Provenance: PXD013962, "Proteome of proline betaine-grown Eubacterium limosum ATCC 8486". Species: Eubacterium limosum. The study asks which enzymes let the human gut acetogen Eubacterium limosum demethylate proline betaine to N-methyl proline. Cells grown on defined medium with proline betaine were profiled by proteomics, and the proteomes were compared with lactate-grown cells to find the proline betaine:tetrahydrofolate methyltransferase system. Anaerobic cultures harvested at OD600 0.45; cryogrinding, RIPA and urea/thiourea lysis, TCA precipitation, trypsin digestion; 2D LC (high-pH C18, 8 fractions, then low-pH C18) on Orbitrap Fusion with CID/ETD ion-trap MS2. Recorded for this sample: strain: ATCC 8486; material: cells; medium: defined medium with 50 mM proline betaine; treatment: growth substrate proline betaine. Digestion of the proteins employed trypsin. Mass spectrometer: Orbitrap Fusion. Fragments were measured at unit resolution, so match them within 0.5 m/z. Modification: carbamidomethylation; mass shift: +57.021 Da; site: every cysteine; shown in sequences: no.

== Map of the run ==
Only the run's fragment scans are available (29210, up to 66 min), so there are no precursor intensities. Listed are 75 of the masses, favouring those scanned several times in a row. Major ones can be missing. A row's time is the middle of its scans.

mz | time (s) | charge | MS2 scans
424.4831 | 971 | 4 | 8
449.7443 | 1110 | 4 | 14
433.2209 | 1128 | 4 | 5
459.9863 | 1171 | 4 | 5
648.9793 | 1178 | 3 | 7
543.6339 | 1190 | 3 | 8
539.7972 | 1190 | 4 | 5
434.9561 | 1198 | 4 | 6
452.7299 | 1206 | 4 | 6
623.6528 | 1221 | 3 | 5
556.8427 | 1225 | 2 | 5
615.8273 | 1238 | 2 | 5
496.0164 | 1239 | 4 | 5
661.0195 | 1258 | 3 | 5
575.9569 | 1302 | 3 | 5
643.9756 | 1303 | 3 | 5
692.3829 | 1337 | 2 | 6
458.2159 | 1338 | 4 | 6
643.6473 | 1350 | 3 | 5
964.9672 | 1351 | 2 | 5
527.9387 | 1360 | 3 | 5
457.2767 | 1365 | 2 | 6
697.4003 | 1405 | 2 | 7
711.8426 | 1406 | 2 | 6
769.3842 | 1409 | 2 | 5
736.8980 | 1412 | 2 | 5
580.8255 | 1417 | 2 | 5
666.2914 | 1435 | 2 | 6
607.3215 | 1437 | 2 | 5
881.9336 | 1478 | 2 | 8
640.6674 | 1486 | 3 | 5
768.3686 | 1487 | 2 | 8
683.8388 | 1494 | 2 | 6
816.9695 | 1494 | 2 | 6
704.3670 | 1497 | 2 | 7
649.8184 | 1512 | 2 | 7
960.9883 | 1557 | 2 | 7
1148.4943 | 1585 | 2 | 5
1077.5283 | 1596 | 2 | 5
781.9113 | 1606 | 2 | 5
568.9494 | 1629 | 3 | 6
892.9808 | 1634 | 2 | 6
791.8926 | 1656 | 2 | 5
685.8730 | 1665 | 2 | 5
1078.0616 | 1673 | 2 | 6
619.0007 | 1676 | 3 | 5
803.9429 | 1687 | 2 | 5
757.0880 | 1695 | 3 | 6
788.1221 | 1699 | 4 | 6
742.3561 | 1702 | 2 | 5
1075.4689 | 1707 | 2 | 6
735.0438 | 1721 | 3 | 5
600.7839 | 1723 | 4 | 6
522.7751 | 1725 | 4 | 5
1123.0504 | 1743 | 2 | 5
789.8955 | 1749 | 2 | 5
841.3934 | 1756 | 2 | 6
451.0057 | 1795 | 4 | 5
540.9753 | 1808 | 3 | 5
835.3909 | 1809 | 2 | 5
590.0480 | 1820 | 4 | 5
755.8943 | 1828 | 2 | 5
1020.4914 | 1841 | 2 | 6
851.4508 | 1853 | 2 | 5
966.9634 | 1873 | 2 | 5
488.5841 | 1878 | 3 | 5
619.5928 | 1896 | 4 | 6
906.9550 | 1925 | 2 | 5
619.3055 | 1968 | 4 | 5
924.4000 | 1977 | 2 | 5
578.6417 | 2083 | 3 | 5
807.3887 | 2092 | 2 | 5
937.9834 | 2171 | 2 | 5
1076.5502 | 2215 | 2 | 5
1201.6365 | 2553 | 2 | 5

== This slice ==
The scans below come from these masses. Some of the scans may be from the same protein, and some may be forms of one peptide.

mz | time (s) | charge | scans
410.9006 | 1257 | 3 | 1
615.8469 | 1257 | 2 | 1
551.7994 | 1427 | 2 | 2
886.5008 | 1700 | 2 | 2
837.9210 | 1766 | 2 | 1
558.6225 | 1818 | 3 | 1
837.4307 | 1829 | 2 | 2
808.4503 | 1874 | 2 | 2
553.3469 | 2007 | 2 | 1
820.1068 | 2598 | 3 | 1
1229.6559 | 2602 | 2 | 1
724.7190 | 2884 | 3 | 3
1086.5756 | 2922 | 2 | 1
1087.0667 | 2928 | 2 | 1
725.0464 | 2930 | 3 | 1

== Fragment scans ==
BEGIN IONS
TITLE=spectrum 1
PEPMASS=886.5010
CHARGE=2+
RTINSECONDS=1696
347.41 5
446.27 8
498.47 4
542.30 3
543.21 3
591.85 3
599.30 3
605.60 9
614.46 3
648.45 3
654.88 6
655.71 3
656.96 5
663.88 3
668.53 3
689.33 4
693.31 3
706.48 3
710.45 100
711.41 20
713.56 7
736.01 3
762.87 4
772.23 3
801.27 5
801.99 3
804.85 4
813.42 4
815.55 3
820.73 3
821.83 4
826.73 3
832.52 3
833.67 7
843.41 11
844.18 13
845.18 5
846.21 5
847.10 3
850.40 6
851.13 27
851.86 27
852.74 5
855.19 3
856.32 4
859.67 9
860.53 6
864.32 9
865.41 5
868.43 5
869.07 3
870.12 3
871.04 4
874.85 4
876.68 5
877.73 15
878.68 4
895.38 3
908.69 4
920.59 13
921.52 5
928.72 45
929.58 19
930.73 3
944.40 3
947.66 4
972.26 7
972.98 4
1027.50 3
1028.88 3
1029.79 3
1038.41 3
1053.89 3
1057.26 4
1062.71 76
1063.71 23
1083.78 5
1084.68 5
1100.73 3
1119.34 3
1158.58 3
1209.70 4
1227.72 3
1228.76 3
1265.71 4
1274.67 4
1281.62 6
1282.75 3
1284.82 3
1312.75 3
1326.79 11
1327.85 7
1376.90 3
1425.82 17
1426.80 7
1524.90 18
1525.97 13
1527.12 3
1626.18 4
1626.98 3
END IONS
Annotation:
y3: 347.41
y4: 446.27
b4: 498.47
b11-H2O++: 605.60
b6: 710.45
b6 13C: 711.41
precursor-H2O++: 877.73
b8: 920.59
b8 13C: 921.52
y9-H2O: 947.66
y10: 1062.71
y10 13C: 1063.71
b9: 1083.78
b11-H2O: 1209.70
b11: 1227.72
y12: 1274.67
b12: 1326.79
b12 13C: 1327.85
b13: 1425.82
b13 13C: 1426.80
b14: 1524.90
b14 13C: 1525.97
Candidate sequences:
1. REVLPDPIYGSVVVTK (99%)

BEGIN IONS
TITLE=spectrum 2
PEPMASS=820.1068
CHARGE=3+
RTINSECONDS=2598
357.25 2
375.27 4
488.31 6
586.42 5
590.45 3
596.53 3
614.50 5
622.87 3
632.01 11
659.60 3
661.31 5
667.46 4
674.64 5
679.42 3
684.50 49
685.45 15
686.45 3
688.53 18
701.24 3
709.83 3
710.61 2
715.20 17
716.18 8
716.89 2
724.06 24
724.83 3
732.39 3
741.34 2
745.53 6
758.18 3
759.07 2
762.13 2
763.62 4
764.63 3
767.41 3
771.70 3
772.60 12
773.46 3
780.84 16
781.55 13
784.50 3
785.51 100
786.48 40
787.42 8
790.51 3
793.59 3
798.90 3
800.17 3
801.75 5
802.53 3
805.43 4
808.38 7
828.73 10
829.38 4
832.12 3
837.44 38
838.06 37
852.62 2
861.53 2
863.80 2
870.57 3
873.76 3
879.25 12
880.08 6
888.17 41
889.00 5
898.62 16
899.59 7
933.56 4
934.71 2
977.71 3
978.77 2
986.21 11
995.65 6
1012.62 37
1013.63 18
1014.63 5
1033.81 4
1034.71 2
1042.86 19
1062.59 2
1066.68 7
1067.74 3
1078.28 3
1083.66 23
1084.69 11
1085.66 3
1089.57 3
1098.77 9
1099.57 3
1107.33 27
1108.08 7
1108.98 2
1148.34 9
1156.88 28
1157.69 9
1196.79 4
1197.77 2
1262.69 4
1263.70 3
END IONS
Annotation:
y3-H2O: 357.25
y3: 375.27
y4: 488.31
b6: 586.42
b12++: 632.01
y6-NH3: 667.46
y6: 684.50
y6 13C: 685.45
b13++: 688.53
b14++: 724.06
y7: 785.51
b16++ or y15++: 837.44
b17-H2O++: 879.25
b17++: 888.17
y8: 898.62
y8 13C: 899.59
b9: 933.56
b9 13C: 934.71
b19++: 986.21
y9-NH3: 995.65
y9: 1012.62
y9 13C: 1013.63
b20++: 1042.86
b10: 1062.59
y10-NH3: 1066.68
y10-NH3 13C: 1067.74
y10: 1083.66
y10 13C: 1084.69
b21++: 1107.33
b22++: 1156.88
y11: 1196.79
y11 13C: 1197.77
b12: 1262.69
b12 13C: 1263.70
Candidate sequences:
1. TGKDALEAFEEALANITPVLEVK (99%)

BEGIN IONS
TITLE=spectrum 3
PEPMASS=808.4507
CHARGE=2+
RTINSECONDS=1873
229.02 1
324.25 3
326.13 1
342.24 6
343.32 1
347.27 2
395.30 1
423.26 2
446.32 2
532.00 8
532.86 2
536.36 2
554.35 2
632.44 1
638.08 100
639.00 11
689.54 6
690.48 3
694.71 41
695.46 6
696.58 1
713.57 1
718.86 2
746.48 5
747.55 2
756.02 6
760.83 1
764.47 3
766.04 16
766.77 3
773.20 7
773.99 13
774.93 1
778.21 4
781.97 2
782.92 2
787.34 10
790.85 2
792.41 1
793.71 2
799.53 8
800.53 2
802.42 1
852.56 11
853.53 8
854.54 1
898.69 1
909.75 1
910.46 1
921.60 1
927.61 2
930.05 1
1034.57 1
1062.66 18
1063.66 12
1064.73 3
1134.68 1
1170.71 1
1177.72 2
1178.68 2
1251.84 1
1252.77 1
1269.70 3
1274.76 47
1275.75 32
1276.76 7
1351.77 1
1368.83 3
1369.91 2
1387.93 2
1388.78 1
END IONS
Relative to scan 1, this peptide measures about 156.10 Da lighter. Recurring here: that scan's y3, y4, y10 and y12. Moved by the same mass: scan 1's b4 to 342.24 (b3 here), b6 to 554.35 (b5 here), b8 to 764.47 (b7 here), b9 to 927.61 (b8 here), b13 to 1269.70 (b12 here).
Annotation:
b3-H2O: 324.25
b3: 342.24
y3: 347.27
y4: 446.32
y10++: 532.00
b5-H2O: 536.36
b5: 554.35
y6: 632.44
y12++: 638.08
y7: 689.54
y7 13C: 690.48
y13++: 694.71
b7-H2O: 746.48
b7-H2O 13C: 747.55
b7: 764.47
precursor-H2O++: 799.53
y8: 852.56
y8 13C: 853.53
b8: 927.61
y10: 1062.66
y10 13C: 1063.66
y11: 1177.72
b12: 1269.70
y12: 1274.76
y12 13C: 1275.75
b13: 1368.83
y13: 1387.93
y13 13C: 1388.78
Candidate sequences:
1. EVLPDPIYGSVVVTK (99%)

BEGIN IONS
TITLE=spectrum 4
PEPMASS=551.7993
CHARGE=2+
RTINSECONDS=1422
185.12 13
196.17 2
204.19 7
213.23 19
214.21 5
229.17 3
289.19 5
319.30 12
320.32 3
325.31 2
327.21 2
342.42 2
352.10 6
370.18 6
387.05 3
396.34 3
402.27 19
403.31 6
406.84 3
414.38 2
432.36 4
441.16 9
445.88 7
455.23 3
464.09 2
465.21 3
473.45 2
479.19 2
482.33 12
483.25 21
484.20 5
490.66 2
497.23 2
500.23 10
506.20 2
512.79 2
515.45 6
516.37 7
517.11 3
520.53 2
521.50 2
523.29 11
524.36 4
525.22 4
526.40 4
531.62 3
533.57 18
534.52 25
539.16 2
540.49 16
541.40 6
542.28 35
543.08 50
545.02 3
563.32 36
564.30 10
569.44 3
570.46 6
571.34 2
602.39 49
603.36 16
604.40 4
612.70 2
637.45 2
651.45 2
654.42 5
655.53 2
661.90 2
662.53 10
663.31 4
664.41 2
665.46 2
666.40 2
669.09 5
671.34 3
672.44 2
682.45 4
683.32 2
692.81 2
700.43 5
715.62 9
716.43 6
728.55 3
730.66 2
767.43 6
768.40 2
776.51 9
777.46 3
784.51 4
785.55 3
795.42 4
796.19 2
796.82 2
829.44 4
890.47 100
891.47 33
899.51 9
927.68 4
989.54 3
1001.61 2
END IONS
Annotation:
a2: 185.12
y2: 204.19
b2: 213.23
y3: 319.30
b3: 327.21
y4: 432.36
b4: 441.16
b5-NH3: 523.29
b5-NH3 13C: 524.36
b5: 540.49
b5 13C: 541.40
precursor-H2O++: 543.08
y5: 563.32
y5 13C: 564.30
b6-NH3: 654.42
b6-NH3 13C: 655.53
y6: 662.53
b6: 671.34
b7-NH3: 767.43
b7-NH3 13C: 768.40
y7: 776.51
y7 13C: 777.46
b7: 784.51
y8: 890.47
y8 13C: 891.47
b8: 899.51
y9: 989.54
Candidate sequences:
1. LVNNVMLDGK (99%)

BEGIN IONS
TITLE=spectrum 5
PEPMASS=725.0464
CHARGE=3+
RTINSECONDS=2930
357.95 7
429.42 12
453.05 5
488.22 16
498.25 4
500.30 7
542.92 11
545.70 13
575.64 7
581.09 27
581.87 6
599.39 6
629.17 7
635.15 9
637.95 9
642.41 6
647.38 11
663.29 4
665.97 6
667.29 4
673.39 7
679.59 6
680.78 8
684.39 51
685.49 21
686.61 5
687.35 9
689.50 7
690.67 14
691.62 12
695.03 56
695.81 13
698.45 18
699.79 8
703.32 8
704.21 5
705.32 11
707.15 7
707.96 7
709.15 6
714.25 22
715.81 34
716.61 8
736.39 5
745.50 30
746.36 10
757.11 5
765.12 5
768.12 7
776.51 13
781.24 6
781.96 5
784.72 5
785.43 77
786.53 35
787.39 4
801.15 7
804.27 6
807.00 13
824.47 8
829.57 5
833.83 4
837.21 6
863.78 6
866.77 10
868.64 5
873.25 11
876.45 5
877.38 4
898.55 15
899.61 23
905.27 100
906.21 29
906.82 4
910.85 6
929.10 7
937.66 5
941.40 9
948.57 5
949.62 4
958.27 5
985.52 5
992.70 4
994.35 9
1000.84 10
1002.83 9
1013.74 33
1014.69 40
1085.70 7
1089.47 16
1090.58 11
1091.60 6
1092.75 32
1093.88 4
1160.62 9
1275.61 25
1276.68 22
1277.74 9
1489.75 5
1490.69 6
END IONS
Relative to scan 2, this peptide measures about 285.18 Da lighter. Shared peaks include that scan's y4, y6, y7 and y8. Moved by the same mass, divided by the ion's charge: that scan's b13++ to 545.70 (b10++ here), b14++ to 581.09 (b11++ here), b17++ to 745.50 (b14++ here).
Annotation:
y4: 488.22
b5: 500.30
y10++: 542.92
b10++: 545.70
b11++: 581.09
y11++: 599.39
y12++: 635.15
b6: 647.38
y6: 684.39
y6 13C: 685.49
b13++: 695.03
b14++: 745.50
b7: 776.51
y7: 785.43
y7 13C: 786.53
y16++: 873.25
y8: 898.55
b8: 905.27
b8 13C: 906.21
y17++: 937.66
y18++: 994.35
y9: 1013.74
b10: 1089.47
b10 13C: 1090.58
b11: 1160.62
b12: 1275.61
b12 13C: 1276.68
b14: 1489.75
Candidate sequences:
1. DALEAFEEALAN[+0.9840]ITPVLEVK (98%)

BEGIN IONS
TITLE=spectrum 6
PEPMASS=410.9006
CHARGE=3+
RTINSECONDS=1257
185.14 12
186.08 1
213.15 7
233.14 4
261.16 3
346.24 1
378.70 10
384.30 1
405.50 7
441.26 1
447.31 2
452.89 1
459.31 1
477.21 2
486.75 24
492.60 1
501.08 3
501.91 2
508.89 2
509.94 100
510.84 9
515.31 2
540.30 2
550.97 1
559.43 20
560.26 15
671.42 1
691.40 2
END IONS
Relative to scan 4, this peptide measures about 128.10 Da heavier. Shared peaks include that scan's b2 and b5. Shifted by that mass: scan 4's y3 to 447.31 (y4 here), y5 to 691.40 (y6 here).
Annotation:
a2: 185.14
b2: 213.15
y4: 447.31
y9++: 509.94
b5: 540.30
y10++: 559.43
y6: 691.40
Candidate sequences:
1. LVNNVMLDGKK (99%)

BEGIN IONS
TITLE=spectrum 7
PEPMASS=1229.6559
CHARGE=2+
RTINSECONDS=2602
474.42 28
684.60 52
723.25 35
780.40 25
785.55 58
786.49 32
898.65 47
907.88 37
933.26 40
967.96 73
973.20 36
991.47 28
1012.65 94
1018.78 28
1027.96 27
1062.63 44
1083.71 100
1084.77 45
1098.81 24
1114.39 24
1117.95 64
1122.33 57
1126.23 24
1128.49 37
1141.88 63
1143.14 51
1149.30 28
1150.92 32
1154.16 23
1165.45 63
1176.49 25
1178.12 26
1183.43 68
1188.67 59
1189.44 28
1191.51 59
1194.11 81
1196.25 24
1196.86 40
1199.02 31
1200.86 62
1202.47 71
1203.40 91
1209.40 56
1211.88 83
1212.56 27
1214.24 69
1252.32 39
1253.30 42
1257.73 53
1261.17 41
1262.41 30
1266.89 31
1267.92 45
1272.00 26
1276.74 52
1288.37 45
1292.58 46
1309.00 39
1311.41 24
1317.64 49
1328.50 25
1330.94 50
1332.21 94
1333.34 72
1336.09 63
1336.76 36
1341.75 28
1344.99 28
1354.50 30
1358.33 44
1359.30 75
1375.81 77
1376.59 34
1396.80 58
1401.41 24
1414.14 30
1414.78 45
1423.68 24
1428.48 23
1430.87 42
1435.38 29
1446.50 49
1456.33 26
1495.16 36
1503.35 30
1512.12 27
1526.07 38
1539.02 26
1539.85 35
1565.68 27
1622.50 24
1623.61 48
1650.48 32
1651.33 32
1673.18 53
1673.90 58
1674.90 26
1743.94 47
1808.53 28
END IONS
Same neutral mass as scan 2, at another charge and at about the same time. The peaks in common include scan 2's b10, y6, y7, y8, y9, y10 and y11.
Annotation:
y6: 684.60
y7: 785.55
y8: 898.65
y9: 1012.65
b10: 1062.63
y10: 1083.71
y10 13C: 1084.77
y21++: 1150.92
b11: 1191.51
y11: 1196.86
y12: 1267.92
b13: 1375.81
y13: 1396.80
y14: 1526.07
b16: 1673.90
b16 13C: 1674.90
y16: 1743.94
Candidate sequences:
1. TGKDALEAFEEALANITPVLEVK (99%)

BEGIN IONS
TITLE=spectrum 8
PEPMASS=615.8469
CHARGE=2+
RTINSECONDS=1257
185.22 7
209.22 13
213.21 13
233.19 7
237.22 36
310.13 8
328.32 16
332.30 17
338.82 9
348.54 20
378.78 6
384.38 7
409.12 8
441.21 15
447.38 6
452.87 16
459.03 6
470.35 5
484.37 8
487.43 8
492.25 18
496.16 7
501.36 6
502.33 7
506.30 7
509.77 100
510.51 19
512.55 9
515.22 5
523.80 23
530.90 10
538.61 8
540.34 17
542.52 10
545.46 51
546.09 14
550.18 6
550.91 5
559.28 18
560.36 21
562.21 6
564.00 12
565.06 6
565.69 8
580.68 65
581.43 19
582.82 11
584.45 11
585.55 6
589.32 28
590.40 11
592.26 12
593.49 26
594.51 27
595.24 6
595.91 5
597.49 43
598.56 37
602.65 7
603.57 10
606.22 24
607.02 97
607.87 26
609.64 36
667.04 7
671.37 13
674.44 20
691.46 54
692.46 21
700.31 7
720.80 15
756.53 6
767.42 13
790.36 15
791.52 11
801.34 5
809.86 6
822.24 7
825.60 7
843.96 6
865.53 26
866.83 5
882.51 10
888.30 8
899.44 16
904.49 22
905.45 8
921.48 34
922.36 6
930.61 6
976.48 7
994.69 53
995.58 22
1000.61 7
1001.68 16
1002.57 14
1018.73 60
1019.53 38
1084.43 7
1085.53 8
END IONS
The same neutral mass as scan 6, at another charge and at about the same time. Recurring here: that scan's b2, b5, y4, y6 and y9++.
Annotation:
a2: 185.22
b2: 213.21
b3-NH3: 310.13
y3: 332.30
b4: 441.21
y4: 447.38
y8++: 452.87
y9++: 509.77
b5: 540.34
y5: 560.36
precursor-H2O++: 607.02
b6: 671.37
y6-NH3: 674.44
y6: 691.46
y6 13C: 692.46
a7: 756.53
b7-NH3: 767.42
y7: 790.36
b8-NH3: 882.51
b8: 899.44
y8: 904.49
y8 13C: 905.45
y9-H2O: 1000.61
y9: 1018.73
Candidate sequences:
1. LVNNVMLDGKK (99%)

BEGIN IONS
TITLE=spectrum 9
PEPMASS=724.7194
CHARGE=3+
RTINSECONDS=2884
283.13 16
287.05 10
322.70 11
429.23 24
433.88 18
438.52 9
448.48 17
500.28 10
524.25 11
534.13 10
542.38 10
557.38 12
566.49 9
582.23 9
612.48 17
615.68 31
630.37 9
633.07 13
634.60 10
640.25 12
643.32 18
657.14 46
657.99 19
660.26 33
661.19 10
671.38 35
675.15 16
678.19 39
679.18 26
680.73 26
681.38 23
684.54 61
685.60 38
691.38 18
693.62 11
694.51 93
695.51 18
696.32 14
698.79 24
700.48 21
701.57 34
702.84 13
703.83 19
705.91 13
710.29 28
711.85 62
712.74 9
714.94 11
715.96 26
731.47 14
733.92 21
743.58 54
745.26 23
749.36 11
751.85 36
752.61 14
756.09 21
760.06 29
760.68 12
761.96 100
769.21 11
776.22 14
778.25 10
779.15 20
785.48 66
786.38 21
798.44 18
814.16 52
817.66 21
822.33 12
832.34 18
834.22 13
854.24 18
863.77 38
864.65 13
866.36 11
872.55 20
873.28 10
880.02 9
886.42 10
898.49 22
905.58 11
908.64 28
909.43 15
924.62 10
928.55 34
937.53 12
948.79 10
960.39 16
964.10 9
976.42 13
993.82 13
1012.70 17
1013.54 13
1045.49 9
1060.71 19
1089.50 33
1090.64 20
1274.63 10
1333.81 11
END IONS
Relative to scan 5, this peptide measures about 0.98 Da lighter. The peaks in common include scan 5's b5, b7, b10, y6, y7 and y8.
Annotation:
b4: 429.23
b5: 500.28
y10++: 542.38
y12++: 634.60
y6: 684.54
b13++: 694.51
b7: 776.22
y7: 785.48
y7 13C: 786.38
y16++: 872.55
y8: 898.49
b18++: 964.10
b9: 976.42
y18++: 993.82
y9: 1012.70
b10: 1089.50
b10 13C: 1090.64
b12: 1274.63
Candidate sequences:
1. DALEAFEEALANITPVLEVK (99%)

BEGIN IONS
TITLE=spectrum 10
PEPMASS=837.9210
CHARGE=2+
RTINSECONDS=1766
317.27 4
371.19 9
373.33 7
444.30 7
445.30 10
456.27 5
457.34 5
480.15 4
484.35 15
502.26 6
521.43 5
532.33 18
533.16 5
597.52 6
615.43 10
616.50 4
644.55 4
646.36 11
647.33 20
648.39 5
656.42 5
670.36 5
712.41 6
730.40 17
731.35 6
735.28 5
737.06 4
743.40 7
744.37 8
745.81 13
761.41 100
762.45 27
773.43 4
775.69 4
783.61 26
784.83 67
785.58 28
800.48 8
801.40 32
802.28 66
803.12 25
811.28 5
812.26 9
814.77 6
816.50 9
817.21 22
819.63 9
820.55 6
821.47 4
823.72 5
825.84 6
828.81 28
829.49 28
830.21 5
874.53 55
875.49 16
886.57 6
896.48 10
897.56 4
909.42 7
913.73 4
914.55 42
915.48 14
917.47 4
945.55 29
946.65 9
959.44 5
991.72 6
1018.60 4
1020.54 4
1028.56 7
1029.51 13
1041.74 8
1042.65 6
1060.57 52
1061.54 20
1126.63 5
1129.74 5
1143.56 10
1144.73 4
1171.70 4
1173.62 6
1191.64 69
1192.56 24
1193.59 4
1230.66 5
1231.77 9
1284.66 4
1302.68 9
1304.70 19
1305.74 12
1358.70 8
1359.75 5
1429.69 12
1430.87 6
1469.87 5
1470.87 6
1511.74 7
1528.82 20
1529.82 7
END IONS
Annotation:
y3: 317.27
b4: 371.19
y5: 445.30
a5: 456.27
b5: 484.35
y6: 532.33
y6 13C: 533.16
b6: 615.43
b6 13C: 616.50
y7: 647.33
y7 13C: 648.39
b7-H2O: 712.41
b7: 730.40
b7 13C: 731.35
y8-H2O: 743.40
y8-NH3: 744.37
y8: 761.41
y8 13C: 762.45
a8: 773.43
b8: 801.40
precursor-H2O++: 828.81
y9: 874.53
y9 13C: 875.49
b9-H2O: 896.48
b9-H2O 13C: 897.56
b9: 914.55
b9 13C: 915.48
y10: 945.55
y10 13C: 946.65
b10: 1028.56
y11: 1060.57
y11 13C: 1061.54
b11-NH3: 1126.63
b11: 1143.56
b11 13C: 1144.73
y12-H2O: 1173.62
y12: 1191.64
y12 13C: 1192.56
b12: 1230.66
y13: 1304.70
y13 13C: 1305.74
b14: 1358.70
b14 13C: 1359.75
b15: 1429.69
b15 13C: 1430.87
b16-NH3: 1511.74
b16: 1528.82
b16 13C: 1529.82
Candidate sequences:
1. LAGEIMDALNN[+0.9840]SGAAVK (75%)
2. LAGEIMDALN[+0.9840]NSGAAVK (25%)
The peaks do not settle the modification site.

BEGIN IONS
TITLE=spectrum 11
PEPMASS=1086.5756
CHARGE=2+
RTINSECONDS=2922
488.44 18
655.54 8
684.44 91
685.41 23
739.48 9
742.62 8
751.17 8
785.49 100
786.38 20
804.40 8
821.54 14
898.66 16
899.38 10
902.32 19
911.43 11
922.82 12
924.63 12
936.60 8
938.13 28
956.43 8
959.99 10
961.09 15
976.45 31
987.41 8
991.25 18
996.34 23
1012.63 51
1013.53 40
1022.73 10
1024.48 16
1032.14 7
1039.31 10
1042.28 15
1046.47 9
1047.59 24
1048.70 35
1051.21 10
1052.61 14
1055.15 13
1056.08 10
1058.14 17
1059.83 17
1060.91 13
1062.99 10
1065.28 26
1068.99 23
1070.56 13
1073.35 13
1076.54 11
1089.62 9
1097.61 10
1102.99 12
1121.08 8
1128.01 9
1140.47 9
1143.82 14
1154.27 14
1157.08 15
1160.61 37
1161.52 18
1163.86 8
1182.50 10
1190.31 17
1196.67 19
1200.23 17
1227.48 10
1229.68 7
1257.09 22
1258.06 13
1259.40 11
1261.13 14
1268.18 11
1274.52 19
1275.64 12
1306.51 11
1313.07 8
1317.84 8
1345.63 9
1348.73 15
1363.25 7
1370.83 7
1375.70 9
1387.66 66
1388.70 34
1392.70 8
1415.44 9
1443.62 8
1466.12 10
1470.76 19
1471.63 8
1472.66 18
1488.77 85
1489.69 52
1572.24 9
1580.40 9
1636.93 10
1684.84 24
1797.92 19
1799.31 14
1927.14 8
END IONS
Same neutral mass as scan 9, at another charge. Recurring here: scan 9's b9, b10, b12, y6, y7, y8 and y9.
Annotation:
y4: 488.44
y6: 684.44
y6 13C: 685.41
y7: 785.49
y7 13C: 786.38
y8: 898.66
b9: 976.45
y9: 1012.63
y9 13C: 1013.53
b10: 1089.62
b11: 1160.61
b11 13C: 1161.52
y11: 1196.67
b12: 1274.52
b12 13C: 1275.64
b13-NH3: 1370.83
b13: 1387.66
b13 13C: 1388.70
b14-H2O: 1470.76
b14-H2O 13C: 1471.63
b14: 1488.77
b14 13C: 1489.69
b16: 1684.84
b17: 1797.92
Candidate sequences:
1. DALEAFEEALANITPVLEVK (99%)

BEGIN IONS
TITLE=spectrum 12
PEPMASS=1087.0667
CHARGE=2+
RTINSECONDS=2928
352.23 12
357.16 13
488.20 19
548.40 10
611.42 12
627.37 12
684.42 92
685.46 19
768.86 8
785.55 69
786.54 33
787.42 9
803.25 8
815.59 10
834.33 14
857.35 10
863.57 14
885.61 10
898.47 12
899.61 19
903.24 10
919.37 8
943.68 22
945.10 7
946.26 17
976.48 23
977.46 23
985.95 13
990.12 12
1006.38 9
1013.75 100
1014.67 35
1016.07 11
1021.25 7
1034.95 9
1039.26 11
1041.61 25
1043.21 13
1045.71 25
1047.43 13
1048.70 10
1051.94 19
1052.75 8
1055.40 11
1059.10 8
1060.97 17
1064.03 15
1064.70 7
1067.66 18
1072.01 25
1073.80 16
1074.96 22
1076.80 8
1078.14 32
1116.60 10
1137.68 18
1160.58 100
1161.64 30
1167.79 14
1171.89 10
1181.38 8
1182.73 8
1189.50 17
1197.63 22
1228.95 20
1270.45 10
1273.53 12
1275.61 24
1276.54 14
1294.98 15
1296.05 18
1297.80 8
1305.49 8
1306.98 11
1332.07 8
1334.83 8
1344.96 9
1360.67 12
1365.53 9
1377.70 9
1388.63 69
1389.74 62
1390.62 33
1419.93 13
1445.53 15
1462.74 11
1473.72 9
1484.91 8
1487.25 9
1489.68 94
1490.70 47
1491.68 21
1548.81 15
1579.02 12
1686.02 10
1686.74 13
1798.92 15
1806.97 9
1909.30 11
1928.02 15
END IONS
Same neutral mass as scan 5, at another charge and at about the same time. Recurring here: that scan's b11, b12, b14, y4, y6, y7, y8 and y9.
Annotation:
y4: 488.20
y6: 684.42
y6 13C: 685.46
y7: 785.55
y7 13C: 786.54
y8: 898.47
b9: 976.48
y9: 1013.75
y9 13C: 1014.67
y10-NH3: 1067.66
precursor-H2O++: 1078.14
b11: 1160.58
b11 13C: 1161.64
y11: 1197.63
b12: 1275.61
b12 13C: 1276.54
a13: 1360.67
b13: 1388.63
b13 13C: 1389.74
b14: 1489.68
b14 13C: 1490.70
b17: 1798.92
b18: 1928.02
Candidate sequences:
1. DALEAFEEALAN[+0.9840]ITPVLEVK (90%)

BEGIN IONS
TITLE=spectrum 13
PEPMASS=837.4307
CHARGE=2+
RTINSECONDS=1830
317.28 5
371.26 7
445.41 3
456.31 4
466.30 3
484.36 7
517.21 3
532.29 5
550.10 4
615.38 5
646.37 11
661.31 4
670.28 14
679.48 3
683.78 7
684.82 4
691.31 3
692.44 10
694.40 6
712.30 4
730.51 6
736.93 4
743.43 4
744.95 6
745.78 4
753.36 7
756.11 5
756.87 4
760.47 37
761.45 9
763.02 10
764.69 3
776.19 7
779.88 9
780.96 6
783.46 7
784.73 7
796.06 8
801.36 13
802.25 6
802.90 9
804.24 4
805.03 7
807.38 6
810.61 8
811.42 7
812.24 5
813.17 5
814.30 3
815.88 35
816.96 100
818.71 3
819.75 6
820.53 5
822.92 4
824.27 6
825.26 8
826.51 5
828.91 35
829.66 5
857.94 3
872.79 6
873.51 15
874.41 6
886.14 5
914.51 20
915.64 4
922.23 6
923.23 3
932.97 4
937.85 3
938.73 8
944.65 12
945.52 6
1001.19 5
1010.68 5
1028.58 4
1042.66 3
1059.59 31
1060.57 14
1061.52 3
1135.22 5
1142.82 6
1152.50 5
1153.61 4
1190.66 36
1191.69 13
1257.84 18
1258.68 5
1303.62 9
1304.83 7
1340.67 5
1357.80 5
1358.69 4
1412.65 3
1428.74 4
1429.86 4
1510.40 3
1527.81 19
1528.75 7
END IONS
Annotation:
y3: 317.28
y5: 445.41
a5: 456.31
b5-H2O: 466.30
b5: 484.36
y6: 532.29
b6: 615.38
y7: 646.37
b7-H2O: 712.30
b7: 730.51
y8-NH3: 743.43
y8: 760.47
y8 13C: 761.45
b8-H2O: 783.46
b8: 801.36
b8 13C: 802.25
y9: 873.51
y9 13C: 874.41
b9: 914.51
b9 13C: 915.64
y10: 944.65
y10 13C: 945.52
b10: 1028.58
y11-NH3: 1042.66
y11: 1059.59
y11 13C: 1060.57
y12: 1190.66
y12 13C: 1191.69
y13: 1303.62
b14-NH3: 1340.67
b14: 1357.80
b14 13C: 1358.69
b15: 1428.74
b15 13C: 1429.86
b16: 1527.81
b16 13C: 1528.75
Candidate sequences:
1. LAGEIMDALNNSGAAVK (99%)

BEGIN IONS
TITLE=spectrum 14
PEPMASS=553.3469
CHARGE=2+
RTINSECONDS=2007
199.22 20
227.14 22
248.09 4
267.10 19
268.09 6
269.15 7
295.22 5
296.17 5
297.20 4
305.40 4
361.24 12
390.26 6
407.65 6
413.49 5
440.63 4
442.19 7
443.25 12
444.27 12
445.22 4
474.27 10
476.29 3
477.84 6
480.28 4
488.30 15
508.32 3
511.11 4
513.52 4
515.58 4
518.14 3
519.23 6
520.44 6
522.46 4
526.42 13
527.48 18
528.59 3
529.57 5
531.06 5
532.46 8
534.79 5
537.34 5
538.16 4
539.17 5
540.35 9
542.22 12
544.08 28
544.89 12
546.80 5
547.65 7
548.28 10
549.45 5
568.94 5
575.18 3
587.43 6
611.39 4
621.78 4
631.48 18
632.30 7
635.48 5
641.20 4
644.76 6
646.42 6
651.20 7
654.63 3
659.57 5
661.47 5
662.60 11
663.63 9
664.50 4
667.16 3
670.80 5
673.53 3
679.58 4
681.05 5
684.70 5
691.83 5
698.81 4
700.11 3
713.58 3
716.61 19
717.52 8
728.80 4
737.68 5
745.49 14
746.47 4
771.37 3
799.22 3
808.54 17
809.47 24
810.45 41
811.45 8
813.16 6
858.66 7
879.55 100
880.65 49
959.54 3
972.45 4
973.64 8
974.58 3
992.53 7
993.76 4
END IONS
Annotation:
a2: 199.22
b2: 227.14
y2: 248.09
y3: 361.24
b3: 390.26
y4: 474.27
b4: 519.23
y5: 587.43
y6: 716.61
y6 13C: 717.52
b6: 745.49
b6 13C: 746.47
y7: 879.55
y7 13C: 880.65
b8: 959.54
y8: 992.53
Candidate sequences:
1. ILYELLLTK (99%)

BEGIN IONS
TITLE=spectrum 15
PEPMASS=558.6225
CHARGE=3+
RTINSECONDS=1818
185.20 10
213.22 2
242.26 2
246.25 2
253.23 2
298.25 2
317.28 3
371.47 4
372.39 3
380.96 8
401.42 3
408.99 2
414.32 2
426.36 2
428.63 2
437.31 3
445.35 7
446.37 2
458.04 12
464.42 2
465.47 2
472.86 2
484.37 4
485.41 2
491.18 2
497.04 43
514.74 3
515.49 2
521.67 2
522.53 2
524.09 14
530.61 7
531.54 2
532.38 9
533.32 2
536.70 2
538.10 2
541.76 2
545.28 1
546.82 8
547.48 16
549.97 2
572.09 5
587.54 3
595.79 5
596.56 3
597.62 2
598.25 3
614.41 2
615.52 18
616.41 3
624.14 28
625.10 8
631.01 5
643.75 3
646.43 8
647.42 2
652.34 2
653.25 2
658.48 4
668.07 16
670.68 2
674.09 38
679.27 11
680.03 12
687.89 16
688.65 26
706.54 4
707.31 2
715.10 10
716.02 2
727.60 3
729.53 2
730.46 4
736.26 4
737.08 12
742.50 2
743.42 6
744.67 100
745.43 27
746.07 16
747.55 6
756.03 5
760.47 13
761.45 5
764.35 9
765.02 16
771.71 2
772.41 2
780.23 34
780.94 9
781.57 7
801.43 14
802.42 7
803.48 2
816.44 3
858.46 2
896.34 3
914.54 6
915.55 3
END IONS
The same neutral mass as scan 13, in a different charge state and at about the same time. Shared peaks include scan 13's b7, b8, b9, y3, y5, y6, y7 and y8.
Annotation:
b2: 185.20
b3: 242.26
y3: 317.28
y9++: 437.31
y5: 445.35
y5 13C: 446.37
b9++: 458.04
y10++: 472.86
b5: 484.37
b5 13C: 485.41
y6: 532.38
y6 13C: 533.32
b12++ or b6: 615.52
y7: 646.43
y7 13C: 647.42
b14++: 679.27
b15++: 715.10
b7: 730.46
y8: 760.47
y8 13C: 761.45
b16++: 764.35
y16++: 780.94
b8: 801.43
b8 13C: 802.42
b9: 914.54
b9 13C: 915.55
Candidate sequences:
1. LAGEIMDALNNSGAAVK (99%)

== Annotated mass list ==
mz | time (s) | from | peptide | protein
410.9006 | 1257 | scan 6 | LVNNVMLDGKK | rpsG
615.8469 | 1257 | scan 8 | LVNNVMLDGKK | rpsG
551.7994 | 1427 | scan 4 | LVNNVMLDGK | rpsG
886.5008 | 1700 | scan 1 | REVLPDPIYGSVVVTK | rpsG
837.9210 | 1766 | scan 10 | LAGEIMDALNN[+0.9840]SGAAVK (site uncertain) | rpsG
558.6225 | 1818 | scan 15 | LAGEIMDALNNSGAAVK | rpsG
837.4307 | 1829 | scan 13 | LAGEIMDALNNSGAAVK | rpsG
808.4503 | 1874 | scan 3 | EVLPDPIYGSVVVTK | rpsG
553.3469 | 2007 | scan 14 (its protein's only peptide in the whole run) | ILYELLLTK | TetR family transcriptional regulator (A0AAC9W352) (rests on one peptide)
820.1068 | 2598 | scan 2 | TGKDALEAFEEALANITPVLEVK | rpsG
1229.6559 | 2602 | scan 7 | TGKDALEAFEEALANITPVLEVK | rpsG
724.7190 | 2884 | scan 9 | DALEAFEEALANITPVLEVK | rpsG
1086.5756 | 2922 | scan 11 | DALEAFEEALANITPVLEVK | rpsG
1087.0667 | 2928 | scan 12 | DALEAFEEALAN[+0.9840]ITPVLEVK | rpsG
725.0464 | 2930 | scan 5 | DALEAFEEALAN[+0.9840]ITPVLEVK | rpsG

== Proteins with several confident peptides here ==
- Scans 1, 2, 3, 4, 5, 6, 7, 8, 9, 10, 11, 12, 13 and 15: 7 peptides of Small ribosomal subunit protein uS7 (rpsG, A0AAC9QSQ9). These scans cover residues 10-36, 54-76 and 120-136 of its 156 residues.